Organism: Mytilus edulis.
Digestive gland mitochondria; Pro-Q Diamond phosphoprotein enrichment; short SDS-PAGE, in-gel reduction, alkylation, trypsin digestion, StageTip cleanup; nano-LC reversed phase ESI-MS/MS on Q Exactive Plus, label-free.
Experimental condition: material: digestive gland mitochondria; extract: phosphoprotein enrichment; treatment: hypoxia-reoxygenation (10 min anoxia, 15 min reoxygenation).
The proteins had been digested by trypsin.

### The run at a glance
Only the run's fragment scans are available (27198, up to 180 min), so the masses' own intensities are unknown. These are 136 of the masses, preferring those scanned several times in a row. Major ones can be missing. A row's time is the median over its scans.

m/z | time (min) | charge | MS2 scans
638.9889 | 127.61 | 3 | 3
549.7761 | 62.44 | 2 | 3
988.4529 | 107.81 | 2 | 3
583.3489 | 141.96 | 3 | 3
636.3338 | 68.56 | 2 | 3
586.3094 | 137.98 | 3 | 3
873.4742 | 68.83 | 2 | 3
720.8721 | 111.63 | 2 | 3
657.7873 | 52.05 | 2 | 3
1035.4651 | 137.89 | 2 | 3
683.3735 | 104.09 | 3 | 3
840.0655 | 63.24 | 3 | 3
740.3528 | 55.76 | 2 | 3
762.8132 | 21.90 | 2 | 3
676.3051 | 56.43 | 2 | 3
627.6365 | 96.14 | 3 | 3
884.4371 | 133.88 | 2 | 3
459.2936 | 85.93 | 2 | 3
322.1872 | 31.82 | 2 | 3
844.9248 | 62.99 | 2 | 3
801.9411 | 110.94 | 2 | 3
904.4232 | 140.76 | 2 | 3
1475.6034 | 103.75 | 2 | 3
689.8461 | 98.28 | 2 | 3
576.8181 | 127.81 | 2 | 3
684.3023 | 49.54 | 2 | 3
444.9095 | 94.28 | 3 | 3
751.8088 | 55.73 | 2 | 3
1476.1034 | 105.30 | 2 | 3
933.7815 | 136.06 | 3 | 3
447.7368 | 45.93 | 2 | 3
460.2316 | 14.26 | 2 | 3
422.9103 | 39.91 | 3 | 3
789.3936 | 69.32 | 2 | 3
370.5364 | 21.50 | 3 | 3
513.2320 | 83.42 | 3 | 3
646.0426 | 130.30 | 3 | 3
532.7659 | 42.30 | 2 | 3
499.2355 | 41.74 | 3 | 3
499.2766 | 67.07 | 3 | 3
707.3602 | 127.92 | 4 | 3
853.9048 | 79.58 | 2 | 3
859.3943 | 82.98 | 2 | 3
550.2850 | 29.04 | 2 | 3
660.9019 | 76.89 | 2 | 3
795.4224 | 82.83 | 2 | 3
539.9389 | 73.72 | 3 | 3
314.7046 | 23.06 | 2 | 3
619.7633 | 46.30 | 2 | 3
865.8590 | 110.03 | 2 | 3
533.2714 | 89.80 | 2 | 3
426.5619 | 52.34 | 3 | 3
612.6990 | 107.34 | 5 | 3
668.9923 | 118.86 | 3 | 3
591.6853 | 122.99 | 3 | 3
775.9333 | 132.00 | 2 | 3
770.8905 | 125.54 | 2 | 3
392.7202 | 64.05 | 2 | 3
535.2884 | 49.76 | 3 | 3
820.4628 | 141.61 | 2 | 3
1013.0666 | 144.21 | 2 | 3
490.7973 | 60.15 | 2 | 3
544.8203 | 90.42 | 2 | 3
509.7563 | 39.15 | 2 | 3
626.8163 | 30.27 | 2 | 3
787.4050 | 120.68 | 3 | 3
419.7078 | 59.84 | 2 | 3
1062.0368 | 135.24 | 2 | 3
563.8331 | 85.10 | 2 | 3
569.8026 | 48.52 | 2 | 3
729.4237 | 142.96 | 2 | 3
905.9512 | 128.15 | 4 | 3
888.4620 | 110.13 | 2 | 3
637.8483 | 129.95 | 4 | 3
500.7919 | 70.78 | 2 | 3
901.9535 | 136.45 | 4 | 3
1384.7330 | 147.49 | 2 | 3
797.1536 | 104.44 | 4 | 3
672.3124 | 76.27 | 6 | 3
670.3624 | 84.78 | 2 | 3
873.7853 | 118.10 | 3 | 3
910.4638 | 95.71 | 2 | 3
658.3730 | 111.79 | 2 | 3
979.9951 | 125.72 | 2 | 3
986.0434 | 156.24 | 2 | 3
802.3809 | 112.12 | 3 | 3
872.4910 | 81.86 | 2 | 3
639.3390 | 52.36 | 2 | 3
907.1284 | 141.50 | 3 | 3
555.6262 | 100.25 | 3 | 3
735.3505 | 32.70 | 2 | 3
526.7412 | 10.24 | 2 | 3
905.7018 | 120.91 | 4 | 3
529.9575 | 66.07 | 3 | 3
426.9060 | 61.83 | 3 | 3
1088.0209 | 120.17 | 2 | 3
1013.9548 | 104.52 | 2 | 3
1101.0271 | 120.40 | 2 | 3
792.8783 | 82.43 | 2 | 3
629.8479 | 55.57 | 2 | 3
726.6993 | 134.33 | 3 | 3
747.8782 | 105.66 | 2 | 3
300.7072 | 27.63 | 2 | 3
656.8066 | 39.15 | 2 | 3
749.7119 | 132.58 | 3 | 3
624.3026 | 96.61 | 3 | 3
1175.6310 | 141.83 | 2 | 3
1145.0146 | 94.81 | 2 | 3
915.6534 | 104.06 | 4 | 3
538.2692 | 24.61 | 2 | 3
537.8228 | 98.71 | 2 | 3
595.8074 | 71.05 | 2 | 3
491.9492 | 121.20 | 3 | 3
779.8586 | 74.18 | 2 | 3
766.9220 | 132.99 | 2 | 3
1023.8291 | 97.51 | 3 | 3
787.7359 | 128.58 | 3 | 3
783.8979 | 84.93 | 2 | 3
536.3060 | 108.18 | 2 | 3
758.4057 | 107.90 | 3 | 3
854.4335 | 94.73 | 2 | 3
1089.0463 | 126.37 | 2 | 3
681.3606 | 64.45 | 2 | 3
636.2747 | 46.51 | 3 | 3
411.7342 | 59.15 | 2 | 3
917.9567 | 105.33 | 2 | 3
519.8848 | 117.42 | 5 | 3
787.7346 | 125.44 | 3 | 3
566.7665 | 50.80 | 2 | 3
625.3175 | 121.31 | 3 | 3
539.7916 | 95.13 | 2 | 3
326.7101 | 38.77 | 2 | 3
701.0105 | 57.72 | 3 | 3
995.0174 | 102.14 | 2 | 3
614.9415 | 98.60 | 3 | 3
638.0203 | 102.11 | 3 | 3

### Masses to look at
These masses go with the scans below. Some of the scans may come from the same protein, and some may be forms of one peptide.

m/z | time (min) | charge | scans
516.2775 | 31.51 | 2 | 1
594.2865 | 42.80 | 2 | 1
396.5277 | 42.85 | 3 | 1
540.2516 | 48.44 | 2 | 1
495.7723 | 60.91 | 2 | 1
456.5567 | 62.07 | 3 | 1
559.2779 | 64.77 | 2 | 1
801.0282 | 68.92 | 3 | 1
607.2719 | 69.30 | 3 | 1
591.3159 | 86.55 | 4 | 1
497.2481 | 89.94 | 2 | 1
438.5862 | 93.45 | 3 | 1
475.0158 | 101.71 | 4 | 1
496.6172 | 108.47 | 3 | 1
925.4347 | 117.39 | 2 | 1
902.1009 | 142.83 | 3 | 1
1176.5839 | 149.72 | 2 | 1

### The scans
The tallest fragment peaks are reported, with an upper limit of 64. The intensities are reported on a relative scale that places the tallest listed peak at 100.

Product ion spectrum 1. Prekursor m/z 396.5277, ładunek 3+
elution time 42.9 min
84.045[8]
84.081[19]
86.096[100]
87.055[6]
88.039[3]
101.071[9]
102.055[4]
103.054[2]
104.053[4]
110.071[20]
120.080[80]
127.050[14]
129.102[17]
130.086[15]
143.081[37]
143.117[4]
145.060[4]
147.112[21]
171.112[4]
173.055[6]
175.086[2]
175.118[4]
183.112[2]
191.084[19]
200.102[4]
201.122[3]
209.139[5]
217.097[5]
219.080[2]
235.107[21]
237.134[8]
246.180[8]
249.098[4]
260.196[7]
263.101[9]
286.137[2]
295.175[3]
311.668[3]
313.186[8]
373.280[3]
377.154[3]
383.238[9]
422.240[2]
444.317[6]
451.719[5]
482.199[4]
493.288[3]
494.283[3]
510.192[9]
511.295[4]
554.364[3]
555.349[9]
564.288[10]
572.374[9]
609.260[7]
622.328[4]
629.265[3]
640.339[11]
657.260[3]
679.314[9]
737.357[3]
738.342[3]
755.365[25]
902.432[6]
Possible sequences:
1. LGDFDEQHVK: 0.99
Source protein: a variant or close relative of SHSP domain-containing protein (MEDL_17810, A0A8S3R846)
Peak labels: immonium E-H2O (84.045); immonium K-NH3 (84.081); immonium L/I (86.096); immonium D (88.039); immonium Q (101.071); immonium E (102.055); immonium H (110.071); immonium F (120.080); y1-H2O (129.102); y1-NH3 (130.086); a2 (143.117); int GD-CO (145.060); y1 (147.112); b2 (171.112); int GD (173.055); int HV-CO (209.139); int DF-CO (235.107); int HV (237.134); y2 (246.180); int DF (263.101); b3 (286.137); y5-H2O^2+ (311.668); y3 (383.238); y7^2+ (451.719); y4-H2O (493.288); int DEQH (510.192); y4 (511.295); y5-H2O (622.328); y5 (640.339); y6-H2O (737.357); y6-NH3 (738.342); y6 (755.365); y7 (902.432)

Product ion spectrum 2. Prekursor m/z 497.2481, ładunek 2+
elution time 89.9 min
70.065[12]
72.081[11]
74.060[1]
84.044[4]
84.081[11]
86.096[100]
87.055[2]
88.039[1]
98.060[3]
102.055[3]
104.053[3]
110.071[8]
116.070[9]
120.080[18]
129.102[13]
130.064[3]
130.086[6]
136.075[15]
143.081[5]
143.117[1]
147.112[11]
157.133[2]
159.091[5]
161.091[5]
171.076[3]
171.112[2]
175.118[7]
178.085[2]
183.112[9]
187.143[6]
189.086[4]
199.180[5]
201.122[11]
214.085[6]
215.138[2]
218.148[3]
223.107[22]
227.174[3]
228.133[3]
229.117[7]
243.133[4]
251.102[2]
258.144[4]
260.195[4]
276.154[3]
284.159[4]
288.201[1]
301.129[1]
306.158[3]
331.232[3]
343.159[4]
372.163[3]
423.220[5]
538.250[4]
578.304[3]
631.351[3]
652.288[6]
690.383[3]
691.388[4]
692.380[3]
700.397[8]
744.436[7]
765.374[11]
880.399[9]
Possible sequences:
1. LDLNDFEK: 0.99
Source protein: DAAM (MEDL_20191, A0A8S3RG18)
Peak labels: immonium E-H2O (84.044); immonium K-NH3 (84.081); immonium L/I (86.096); immonium N (87.055); immonium D (88.039); immonium E (102.055); immonium F (120.080); y1-H2O (129.102); y1-NH3 (130.086); y1 (147.112); a2 (201.122); int LN (228.133); b2 (229.117); y2-H2O (258.144); y2 (276.154); int DLN (343.159); y3 (423.220); y4 (538.250); y5 (652.288); y6 (765.374); y7 (880.399)

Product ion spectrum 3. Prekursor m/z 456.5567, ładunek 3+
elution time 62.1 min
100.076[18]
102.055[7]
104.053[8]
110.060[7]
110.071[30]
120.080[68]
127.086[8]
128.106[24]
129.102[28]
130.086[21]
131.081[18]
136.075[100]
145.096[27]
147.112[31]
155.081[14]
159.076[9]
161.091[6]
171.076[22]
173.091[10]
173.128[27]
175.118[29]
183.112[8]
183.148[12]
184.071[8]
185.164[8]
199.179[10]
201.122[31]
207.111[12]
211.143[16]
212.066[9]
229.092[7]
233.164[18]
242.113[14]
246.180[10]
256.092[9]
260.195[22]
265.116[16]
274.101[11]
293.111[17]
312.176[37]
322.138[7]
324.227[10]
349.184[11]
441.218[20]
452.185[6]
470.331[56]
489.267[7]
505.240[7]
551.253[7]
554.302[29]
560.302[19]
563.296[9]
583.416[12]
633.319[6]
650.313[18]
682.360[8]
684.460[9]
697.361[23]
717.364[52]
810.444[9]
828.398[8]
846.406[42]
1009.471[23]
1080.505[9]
Possible sequences:
1. VTSAYEYLEHR: 0.99
Source protein: SLC5A6 (MEDL_13597, A0A8S3QQM6)
Peak labels: immonium E (102.055); immonium H (110.071); immonium Y (136.075); a2 (173.128); y1 (175.118); b2-H2O (183.112); b2 (201.122); y2 (312.176); int SAY (322.138); y3 (441.218); y7^2+ (505.240); y4 (554.302); y5 (717.364); y6-H2O (828.398); y6 (846.406); y7 (1009.471); y8 (1080.505)

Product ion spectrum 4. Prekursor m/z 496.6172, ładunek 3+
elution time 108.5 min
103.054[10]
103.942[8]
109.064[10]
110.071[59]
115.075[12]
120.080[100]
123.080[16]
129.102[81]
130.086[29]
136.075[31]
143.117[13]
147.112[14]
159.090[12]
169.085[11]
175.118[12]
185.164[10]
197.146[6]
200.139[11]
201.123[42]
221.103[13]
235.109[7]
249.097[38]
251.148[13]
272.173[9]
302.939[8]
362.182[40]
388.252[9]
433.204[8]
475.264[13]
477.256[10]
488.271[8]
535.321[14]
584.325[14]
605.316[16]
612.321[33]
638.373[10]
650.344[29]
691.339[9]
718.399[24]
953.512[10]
Possible sequences:
1. (pyro)-QHIIHIIDFGLAK: 0.99
Source protein: non-specific serine/threonine protein kinase (MEDL_5846, A0A8S3Q2D1)
Peak labels: immonium H (110.071); immonium F (120.080); y1-H2O (129.102); y1-NH3 (130.086); y1 (147.112); y2-H2O (200.139); y2-NH3 (201.123); a2 (221.103); b2 (249.097); int HI (251.148); b3 (362.182); y4 (388.252); int IDFG (433.204); b4 (475.264); b8^2+ (477.256); y5 (535.321); a5 (584.325); b5 (612.321); y6 (650.344); b8 (953.512)

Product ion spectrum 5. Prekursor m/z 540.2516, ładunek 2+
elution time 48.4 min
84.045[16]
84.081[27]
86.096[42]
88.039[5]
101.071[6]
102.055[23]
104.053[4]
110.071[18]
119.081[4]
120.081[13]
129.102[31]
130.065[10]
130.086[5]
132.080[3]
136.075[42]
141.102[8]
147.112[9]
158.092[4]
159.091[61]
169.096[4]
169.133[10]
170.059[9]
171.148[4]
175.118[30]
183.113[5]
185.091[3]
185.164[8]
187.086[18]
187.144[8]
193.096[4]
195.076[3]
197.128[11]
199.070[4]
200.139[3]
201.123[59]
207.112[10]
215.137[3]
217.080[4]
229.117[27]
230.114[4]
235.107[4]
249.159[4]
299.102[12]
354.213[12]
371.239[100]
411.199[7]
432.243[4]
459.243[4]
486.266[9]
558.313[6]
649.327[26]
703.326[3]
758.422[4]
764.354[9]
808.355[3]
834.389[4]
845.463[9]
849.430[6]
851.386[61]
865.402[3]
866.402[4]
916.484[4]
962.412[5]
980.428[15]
Possible sequences:
1. VESDYDPVR: 0.99
Source protein: ECE (MEDL_6329, A0A8S3QAV0)
Peak labels: immonium E-H2O (84.045); immonium D (88.039); immonium E (102.055); immonium Y (136.075); y1-NH3 (158.092); int PV-CO (169.133); y1 (175.118); int PV (197.128); int ES-H2O (199.070); a2 (201.123); int ES (217.080); b2 (229.117); y3-NH3 (354.213); y3 (371.239); y4 (486.266); y5 (649.327); y6 (764.354); y7 (851.386); y8-H2O (962.412); y8 (980.428)

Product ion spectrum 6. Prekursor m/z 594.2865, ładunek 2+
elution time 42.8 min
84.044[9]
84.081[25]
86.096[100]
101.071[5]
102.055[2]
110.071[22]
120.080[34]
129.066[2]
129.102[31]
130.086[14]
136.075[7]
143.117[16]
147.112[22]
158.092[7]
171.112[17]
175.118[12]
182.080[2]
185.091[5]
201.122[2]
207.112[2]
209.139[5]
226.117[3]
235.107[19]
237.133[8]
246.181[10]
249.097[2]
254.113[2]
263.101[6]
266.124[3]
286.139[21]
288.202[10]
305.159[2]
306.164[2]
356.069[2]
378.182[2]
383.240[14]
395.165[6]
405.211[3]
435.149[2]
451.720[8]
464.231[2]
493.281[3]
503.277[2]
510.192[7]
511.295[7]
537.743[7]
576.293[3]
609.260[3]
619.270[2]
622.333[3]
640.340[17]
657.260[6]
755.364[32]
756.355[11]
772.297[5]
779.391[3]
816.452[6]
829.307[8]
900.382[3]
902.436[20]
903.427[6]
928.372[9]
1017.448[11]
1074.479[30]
Same neutral mass as scan 1, at another charge and at about the same time. Shared peaks include scan 1's y1, y2, y3, y4, y5, y6, y7 and y7^2+.
Possible sequences:
1. LGDFDEQHVK: 0.99
Source protein: a variant or close relative of SHSP domain-containing protein (MEDL_17810, A0A8S3R846)
Peak labels: immonium E-H2O (84.044); immonium K-NH3 (84.081); immonium L/I (86.096); immonium Q (101.071); immonium E (102.055); immonium H (110.071); immonium F (120.080); y1-H2O (129.102); y1-NH3 (130.086); a2 (143.117); y1 (147.112); b2 (171.112); int HV-CO (209.139); int DF-CO (235.107); int HV (237.133); y2 (246.181); int DF (263.101); int QH (266.124); b3 (286.139); y6^2+ (378.182); y3 (383.240); int EQH (395.165); int GDFD (435.149); y7^2+ (451.720); int DEQH (510.192); y4 (511.295); y9^2+ (537.743); y5-H2O (622.333); y5 (640.340); y6 (755.364); y7 (902.436); y8 (1017.448); y9 (1074.479)

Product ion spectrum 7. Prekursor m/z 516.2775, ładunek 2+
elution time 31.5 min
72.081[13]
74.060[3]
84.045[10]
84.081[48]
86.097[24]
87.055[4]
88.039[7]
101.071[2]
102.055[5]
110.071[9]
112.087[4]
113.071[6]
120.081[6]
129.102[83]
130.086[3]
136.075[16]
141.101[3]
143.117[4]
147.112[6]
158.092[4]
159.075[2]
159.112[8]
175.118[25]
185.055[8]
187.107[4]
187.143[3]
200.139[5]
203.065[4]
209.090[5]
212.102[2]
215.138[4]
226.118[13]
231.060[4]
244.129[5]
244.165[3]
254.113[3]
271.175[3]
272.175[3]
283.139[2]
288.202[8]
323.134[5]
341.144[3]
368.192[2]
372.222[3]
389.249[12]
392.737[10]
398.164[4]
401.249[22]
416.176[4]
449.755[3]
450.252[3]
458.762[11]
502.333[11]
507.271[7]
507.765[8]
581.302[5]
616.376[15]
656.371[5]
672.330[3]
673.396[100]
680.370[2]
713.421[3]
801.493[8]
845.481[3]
Possible sequences:
1. DDKGNLTIR: 0.99
Source protein: SHSP domain-containing protein (MEDL_17810, A0A8S3R846)
Peak labels: immonium T (74.060); immonium K-NH3 (84.081); immonium L/I (86.097); immonium N (87.055); a1 (88.039); immonium R-NH3 (112.087); y1-NH3 (158.092); y1 (175.118); int LT-CO (187.143); a2 (203.065); int LT (215.138); b2 (231.060); int DK (244.129); y2-NH3 (271.175); y2 (288.202); b3-H2O (341.144); y3-NH3 (372.222); y3 (389.249); y7-NH3^2+ (392.737); b4-H2O (398.164); y7^2+ (401.249); b4 (416.176); y8-H2O^2+ (449.755); y8-NH3^2+ (450.252); y8^2+ (458.762); y4 (502.333); parent-H2O^2+ (507.271); parent-NH3^2+ (507.765); y5 (616.376); y6-NH3 (656.371); y6 (673.396); y7 (801.493)

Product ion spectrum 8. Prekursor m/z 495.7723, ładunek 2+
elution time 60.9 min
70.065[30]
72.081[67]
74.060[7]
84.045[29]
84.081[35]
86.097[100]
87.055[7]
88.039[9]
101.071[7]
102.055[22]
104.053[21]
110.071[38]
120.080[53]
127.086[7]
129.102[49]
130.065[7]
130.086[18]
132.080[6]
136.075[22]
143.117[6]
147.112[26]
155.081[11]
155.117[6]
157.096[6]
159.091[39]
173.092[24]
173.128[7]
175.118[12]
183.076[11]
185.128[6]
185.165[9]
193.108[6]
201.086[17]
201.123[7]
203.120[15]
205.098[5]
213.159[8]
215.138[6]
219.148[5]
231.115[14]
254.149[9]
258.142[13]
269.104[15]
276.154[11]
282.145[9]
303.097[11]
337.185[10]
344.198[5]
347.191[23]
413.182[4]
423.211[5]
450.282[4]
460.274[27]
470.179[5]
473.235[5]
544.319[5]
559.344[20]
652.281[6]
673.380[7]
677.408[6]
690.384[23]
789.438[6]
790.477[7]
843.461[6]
Possible sequences:
1. EAVMVLAEK with an M+1 precursor: 0.99
Source protein: SLC35C1 (MEDL_7325, A0A8S3Q6Q8)
Peak labels: immonium V (72.081); immonium E-H2O (84.045); immonium K-NH3 (84.081); immonium L/I (86.097); a1 (102.055); immonium M (104.053); y1-H2O (129.102); y1-NH3 (130.086); y1 (147.112); a2 (173.092); b2-H2O (183.076); int LA (185.128); int VL-CO (185.165); b2 (201.086); int VM-CO (203.120); int VL (213.159); int VM (231.115); y2-H2O (258.142); y2 (276.154); b3-H2O (282.145); y6-NH3^2+ (337.185); int MVL (344.198); y3 (347.191); b4-H2O (413.182); y4 (460.274); y5 (559.344); y6 (690.384); y8-NH3 (843.461)

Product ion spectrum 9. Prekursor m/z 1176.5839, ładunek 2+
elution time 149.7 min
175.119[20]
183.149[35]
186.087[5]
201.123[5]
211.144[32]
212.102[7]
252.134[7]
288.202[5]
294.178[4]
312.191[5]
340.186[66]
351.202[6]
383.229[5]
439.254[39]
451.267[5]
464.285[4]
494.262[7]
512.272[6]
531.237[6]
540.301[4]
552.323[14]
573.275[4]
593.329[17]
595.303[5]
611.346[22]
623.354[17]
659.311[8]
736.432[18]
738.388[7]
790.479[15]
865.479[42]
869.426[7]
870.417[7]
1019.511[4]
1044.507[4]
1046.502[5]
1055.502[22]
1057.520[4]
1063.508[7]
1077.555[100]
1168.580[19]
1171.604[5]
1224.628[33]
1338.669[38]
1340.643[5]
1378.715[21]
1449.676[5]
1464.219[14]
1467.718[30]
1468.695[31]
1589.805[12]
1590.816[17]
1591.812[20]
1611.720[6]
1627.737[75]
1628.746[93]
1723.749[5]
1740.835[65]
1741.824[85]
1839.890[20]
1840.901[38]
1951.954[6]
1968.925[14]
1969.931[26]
Possible sequences:
1. ATPIEVLC(cam)ENFPDELATYLR with an M+1 precursor: 0.99
Source protein: non-specific serine/threonine protein kinase (MEDL_5846, A0A8S3Q2D1)
Peak labels: y1 (175.119); int PI-CO (183.149); int PI (211.144); b3-H2O (252.134); y2 (288.202); int TPI (312.191); int PIE (340.186); b4 (383.229); int PIEV (439.254); y3 (451.267); b5-H2O (494.262); b5 (512.272); y4 (552.323); b6-H2O (593.329); b6 (611.346); y5 (623.354); y6 (736.432); y7 (865.479); y9 (1077.555); y10 (1224.628); y11 (1338.669); y12 (1467.718); b13-H2O (1468.695); y13 (1627.737); y13 isotope (1628.746); y14 (1740.835); y14 isotope (1741.824); y15 (1839.890); y15 isotope (1840.901); y16 (1968.925); y16 isotope (1969.931)

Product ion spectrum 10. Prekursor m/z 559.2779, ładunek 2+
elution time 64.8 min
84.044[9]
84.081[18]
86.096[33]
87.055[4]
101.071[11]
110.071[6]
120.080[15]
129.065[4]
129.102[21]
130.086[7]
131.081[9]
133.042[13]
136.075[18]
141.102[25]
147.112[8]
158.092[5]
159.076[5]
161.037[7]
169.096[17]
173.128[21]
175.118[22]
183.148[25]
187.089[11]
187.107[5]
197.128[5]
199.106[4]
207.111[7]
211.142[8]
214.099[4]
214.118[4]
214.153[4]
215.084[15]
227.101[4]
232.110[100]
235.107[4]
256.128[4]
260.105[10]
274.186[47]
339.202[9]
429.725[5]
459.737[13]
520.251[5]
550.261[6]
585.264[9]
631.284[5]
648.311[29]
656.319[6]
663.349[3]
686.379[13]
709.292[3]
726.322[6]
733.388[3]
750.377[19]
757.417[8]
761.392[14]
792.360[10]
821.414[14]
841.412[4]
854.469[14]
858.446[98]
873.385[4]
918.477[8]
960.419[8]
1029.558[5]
Possible sequences:
1. C(cam)VPIQMDVR: 0.99
Source protein: Peroxisomal 2,4-dienoyl-CoA reductase [(3E)-enoyl-CoA-producing] (MEDL_5164, A0A8S3Q4V4)
Peak labels: immonium Q-NH3 (84.044); immonium L/I (86.096); immonium Q (101.071); a1 (133.042); y1-NH3 (158.092); y1 (175.118); int PI-CO (183.148); int VP (197.128); int PI (211.142); a2 (232.110); b2 (260.105); y2 (274.186); int PIQ (339.202); y7^2+ (429.725); y4 (520.251); int PIQMD (585.264); y5-NH3 (631.284); y5 (648.311); y6 (761.392); y7-NH3 (841.412); y7 (858.446)

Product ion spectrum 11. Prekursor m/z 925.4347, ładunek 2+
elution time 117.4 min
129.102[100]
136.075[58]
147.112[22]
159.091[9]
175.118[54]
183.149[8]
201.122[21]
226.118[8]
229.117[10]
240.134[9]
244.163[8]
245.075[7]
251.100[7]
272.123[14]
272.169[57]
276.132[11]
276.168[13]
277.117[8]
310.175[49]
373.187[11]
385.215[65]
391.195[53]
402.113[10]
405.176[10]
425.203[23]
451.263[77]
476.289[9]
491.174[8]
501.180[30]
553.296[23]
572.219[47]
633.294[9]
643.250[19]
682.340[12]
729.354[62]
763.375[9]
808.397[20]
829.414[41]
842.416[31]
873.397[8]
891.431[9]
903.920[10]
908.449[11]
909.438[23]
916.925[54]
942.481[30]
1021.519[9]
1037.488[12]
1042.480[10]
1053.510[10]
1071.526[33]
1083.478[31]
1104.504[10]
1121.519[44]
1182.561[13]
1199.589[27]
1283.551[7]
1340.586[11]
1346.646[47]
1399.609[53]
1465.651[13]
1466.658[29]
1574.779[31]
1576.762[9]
Possible sequences:
1. RLDFFETPDYDYLR: 0.90
Source protein: non-specific serine/threonine protein kinase (MEDL_5846, A0A8S3Q2D1)
Peak labels: immonium Y (136.075); y1 (175.118); b3 (385.215); y3 (451.263); int PDYD (491.174); y5 (729.354); b6 (808.397); b7-H2O (891.431); b7 (909.438); parent-NH3^2+ (916.925); y8 (1042.480); b9-NH3 (1104.504); b9 (1121.519); b11 (1399.609); y11 (1465.651)

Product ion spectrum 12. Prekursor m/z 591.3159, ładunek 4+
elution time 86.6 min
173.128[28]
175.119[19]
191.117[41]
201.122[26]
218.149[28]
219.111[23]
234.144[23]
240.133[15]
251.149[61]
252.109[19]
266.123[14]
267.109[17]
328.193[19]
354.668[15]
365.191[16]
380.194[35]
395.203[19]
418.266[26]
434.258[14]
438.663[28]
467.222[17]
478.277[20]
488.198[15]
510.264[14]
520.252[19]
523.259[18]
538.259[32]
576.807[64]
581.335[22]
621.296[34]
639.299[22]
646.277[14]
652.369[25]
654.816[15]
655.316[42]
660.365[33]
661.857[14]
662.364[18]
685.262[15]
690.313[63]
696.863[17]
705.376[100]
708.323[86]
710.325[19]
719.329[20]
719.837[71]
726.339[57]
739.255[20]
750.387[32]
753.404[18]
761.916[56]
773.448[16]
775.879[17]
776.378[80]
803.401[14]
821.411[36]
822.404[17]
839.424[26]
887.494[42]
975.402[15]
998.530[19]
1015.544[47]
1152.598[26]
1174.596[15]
Possible sequences: not identified

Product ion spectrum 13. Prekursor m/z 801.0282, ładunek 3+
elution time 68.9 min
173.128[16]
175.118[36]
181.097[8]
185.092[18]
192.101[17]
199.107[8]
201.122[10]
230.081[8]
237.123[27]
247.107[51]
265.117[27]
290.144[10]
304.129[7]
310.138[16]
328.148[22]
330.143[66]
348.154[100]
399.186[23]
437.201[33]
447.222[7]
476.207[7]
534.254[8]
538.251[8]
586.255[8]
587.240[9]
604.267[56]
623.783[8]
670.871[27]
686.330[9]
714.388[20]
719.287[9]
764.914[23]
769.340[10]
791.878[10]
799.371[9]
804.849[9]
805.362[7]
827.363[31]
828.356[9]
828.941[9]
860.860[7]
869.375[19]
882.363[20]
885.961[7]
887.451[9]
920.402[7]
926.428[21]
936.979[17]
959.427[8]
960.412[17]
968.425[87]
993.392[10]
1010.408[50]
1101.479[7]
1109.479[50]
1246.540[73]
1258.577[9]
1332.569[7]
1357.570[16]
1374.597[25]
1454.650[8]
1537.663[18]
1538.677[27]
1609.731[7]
Possible sequences:
1. YTTVPTEAYQHVQYDQGEDR with an M+1 precursor: 0.90
Peak labels: int TV-CO (173.128); y1 (175.118); int PT-H2O (181.097); int PT (199.107); int TV (201.122); a2 (237.123); b2-H2O (247.107); b2 (265.117); y2 (290.144); int PTE-H2O (310.138); int PTE (328.148); b3-H2O (348.154); int PTEA (399.186); b4-H2O (447.222); y4 (476.207); y5-H2O (586.255); y5-NH3 (587.240); y5 (604.267); y10^2+ (623.783); y6 (719.287); y12^2+ (769.340); y13^2+ (804.849); y14-NH3^2+ (860.860); y14^2+ (869.375); y7 (882.363); y16-H2O^2+ (959.427); y16^2+ (968.425); y8-NH3 (993.392); y8 (1010.408); y9 (1109.479); y10 (1246.540); y11-NH3 (1357.570); y11 (1374.597); y12 (1537.663); y12 isotope (1538.677)

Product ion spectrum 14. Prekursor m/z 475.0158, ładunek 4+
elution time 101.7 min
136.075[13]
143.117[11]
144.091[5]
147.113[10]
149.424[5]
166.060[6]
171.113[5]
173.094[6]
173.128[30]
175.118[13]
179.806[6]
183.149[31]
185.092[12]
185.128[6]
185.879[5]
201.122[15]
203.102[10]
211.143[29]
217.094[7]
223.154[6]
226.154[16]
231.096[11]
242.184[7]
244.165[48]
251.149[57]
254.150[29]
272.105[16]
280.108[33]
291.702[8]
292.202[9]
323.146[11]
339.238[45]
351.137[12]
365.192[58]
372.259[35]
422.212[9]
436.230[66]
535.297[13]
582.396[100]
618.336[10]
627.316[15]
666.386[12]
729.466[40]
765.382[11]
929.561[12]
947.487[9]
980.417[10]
Possible sequences:
1. IHNAVTEMASLFPIKPK with an M+1 precursor: 0.99
Source protein: GIT2 (MEDL_49878, A0A8S3TUU6)
Peak labels: int AV-CO (143.117); y1 (147.113); int AV (171.113); int VT-CO (173.128); int PI-CO (183.149); int VT (201.122); int TE-CO (203.102); int PI (211.143); a2 (223.154); y2-H2O (226.154); int TE (231.096); int IK (242.184); y2 (244.165); b2 (251.149); y5^2+ (291.702); y5^2+ isotope (292.202); int HNA (323.146); int PIK (339.238); b3 (365.192); y3 (372.259); int HNAV (422.212); b4 (436.230); b5 (535.297); y5 (582.396); b6-H2O (618.336); y6 (729.466); b7 (765.382)

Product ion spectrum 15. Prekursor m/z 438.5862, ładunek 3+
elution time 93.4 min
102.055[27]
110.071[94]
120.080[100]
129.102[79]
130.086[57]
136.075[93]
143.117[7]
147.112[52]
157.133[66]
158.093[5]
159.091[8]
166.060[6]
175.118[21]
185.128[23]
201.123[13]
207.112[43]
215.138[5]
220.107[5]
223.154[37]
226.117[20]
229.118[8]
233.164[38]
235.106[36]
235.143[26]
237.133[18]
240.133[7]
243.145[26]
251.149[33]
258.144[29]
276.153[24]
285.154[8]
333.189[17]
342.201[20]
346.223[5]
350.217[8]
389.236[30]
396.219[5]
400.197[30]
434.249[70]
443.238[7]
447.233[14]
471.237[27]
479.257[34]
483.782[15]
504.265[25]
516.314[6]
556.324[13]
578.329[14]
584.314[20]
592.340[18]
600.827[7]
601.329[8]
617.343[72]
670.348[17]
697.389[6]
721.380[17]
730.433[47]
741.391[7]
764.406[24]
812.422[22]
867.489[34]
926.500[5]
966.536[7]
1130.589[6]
Possible sequences:
1. LAYVHILDLEK: 0.99
Source protein: ALKBH7 (MEDL_17029, A0A8S3R5Y7)
Peak labels: immonium E (102.055); immonium H (110.071); y1-H2O (129.102); y1-NH3 (130.086); immonium Y (136.075); y1 (147.112); a2 (157.133); b2 (185.128); int LD-CO (201.123); int AY-CO (207.112); int HI-CO (223.154); int LD (229.118); int AY (235.106); int VH (237.133); int HI (251.149); y2-H2O (258.144); y2 (276.153); int ILD (342.201); int VHI (350.217); y3 (389.236); int YVH (400.197); y7^2+ (434.249); int HILD (479.257); y8^2+ (483.782); y4 (504.265); a5 (556.324); b5 (584.314); y10^2+ (600.827); y10^2+ isotope (601.329); y5 (617.343); b6 (697.389); y6 (730.433); y7 (867.489)

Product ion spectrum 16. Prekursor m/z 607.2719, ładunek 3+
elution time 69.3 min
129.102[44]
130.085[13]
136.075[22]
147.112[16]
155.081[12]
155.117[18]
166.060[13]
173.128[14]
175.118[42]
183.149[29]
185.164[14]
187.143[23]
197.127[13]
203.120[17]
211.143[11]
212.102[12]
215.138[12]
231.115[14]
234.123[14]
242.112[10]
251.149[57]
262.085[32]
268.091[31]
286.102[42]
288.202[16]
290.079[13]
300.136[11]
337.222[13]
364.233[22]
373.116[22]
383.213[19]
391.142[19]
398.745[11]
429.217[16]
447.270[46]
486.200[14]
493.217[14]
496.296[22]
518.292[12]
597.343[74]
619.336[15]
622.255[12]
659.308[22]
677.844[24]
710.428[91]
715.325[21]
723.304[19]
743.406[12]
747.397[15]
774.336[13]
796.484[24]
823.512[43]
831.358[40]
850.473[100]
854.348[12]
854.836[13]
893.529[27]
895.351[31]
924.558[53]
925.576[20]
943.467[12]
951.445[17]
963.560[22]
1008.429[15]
Possible sequences:
1. VMC(cam)VAPGPIGDTEGM(ox)NR: 0.90
Source protein: Peroxisomal 2,4-dienoyl-CoA reductase [(3E)-enoyl-CoA-producing] (MEDL_5164, A0A8S3Q4V4)
Peak labels: y1 (175.118); a2 (203.120); b2 (231.115); b3 (391.142); y4-CH4SO (429.217); y4 (493.217); y5 (622.255); y6-CH4SO (659.308); b7 (715.325); y6 (723.304); y7-CH4SO (774.336); y8-CH4SO (831.358); y8 (895.351); y9 (1008.429)

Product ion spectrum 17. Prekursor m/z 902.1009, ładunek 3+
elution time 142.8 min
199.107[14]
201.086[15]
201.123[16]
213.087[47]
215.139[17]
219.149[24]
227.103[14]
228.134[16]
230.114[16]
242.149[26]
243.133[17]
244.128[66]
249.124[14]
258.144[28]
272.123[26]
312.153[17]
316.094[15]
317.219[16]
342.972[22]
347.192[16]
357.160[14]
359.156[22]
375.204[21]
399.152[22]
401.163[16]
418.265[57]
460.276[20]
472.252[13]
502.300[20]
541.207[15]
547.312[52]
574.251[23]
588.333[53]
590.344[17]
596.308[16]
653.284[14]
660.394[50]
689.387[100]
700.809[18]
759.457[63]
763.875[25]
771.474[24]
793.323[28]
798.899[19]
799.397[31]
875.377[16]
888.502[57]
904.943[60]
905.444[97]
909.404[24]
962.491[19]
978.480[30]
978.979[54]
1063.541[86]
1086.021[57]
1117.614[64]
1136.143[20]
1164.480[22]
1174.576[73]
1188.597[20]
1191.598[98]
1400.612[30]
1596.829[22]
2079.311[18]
Possible sequences:
1. VFQQENYTENFIQC(cam)TLTGALAEK: 0.90
Source protein: phosphoglucomutase (alpha-D-glucose-1,6-bisphosphate-dependent) (MEDL_30692, A0A8S3S8I1)
Peak labels: a2 (219.149); int TGA (230.114); int GAL (242.149); y2-H2O (258.144); y3 (347.192); b3 (375.204); y4 (460.276); y6 (588.333); y11^2+ (596.308); y7 (689.387); b7 (909.404); y10 (1063.541); y11-NH3 (1174.576); y11 (1191.598); b11 (1400.612)

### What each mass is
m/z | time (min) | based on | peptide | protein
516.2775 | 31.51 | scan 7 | DDKGNLTIR | SHSP domain-containing protein (A0A8S3R846)
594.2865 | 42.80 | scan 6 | LGDFDEQHVK | a variant or close relative of SHSP domain-containing protein (A0A8S3R846)
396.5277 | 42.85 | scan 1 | LGDFDEQHVK | a variant or close relative of SHSP domain-containing protein (A0A8S3R846)
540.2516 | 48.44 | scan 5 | VESDYDPVR | ECE (A0A8S3QAV0)
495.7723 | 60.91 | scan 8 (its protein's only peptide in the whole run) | EAVMVLAEK with an M+1 precursor | SLC35C1 (A0A8S3Q6Q8) (rests on one peptide)
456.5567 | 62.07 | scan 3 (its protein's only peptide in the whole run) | VTSAYEYLEHR | SLC5A6 (A0A8S3QQM6) (rests on one peptide)
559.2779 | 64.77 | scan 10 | C(cam)VPIQMDVR | Peroxisomal 2,4-dienoyl-CoA reductase [(3E)-enoyl-CoA-producing] (A0A8S3Q4V4)
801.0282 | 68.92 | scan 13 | YTTVPTEAYQHVQYDQGEDR with an M+1 precursor | -
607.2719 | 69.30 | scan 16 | VMC(cam)VAPGPIGDTEGM(ox)NR | Peroxisomal 2,4-dienoyl-CoA reductase [(3E)-enoyl-CoA-producing] (A0A8S3Q4V4)
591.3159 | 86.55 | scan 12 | not assigned | -
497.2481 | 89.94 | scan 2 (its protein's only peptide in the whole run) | LDLNDFEK | DAAM (A0A8S3RG18) (rests on one peptide)
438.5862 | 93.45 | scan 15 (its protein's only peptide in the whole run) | LAYVHILDLEK | ALKBH7 (A0A8S3R5Y7) (rests on one peptide)
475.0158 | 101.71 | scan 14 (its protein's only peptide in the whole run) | IHNAVTEMASLFPIKPK with an M+1 precursor | GIT2 (A0A8S3TUU6) (rests on one peptide)
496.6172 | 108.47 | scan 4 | (pyro)-QHIIHIIDFGLAK | non-specific serine/threonine protein kinase (A0A8S3Q2D1)
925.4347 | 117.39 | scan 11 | RLDFFETPDYDYLR | non-specific serine/threonine protein kinase (A0A8S3Q2D1)
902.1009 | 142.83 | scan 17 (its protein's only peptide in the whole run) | VFQQENYTENFIQC(cam)TLTGALAEK | phosphoglucomutase (alpha-D-glucose-1,6-bisphosphate-dependent) (A0A8S3S8I1) (rests on one peptide)
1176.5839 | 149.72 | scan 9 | ATPIEVLC(cam)ENFPDELATYLR with an M+1 precursor | non-specific serine/threonine protein kinase (A0A8S3Q2D1)

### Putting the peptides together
- Scans 1, 6 and 7: 2 peptides of SHSP domain-containing protein (MEDL_17810, A0A8S3R846) or of its close relatives.
- Scans 4, 9 and 11: 3 peptides of non-specific serine/threonine protein kinase (MEDL_5846, A0A8S3Q2D1). These scans cover residues 181-193, 273-292 and 296-309 of its 444 residues.
- Scans 10 and 16: 2 peptides of Peroxisomal 2,4-dienoyl-CoA reductase [(3E)-enoyl-CoA-producing] (MEDL_5164, A0A8S3Q4V4). These scans cover residues 74-82 and 197-213 of its 375 residues.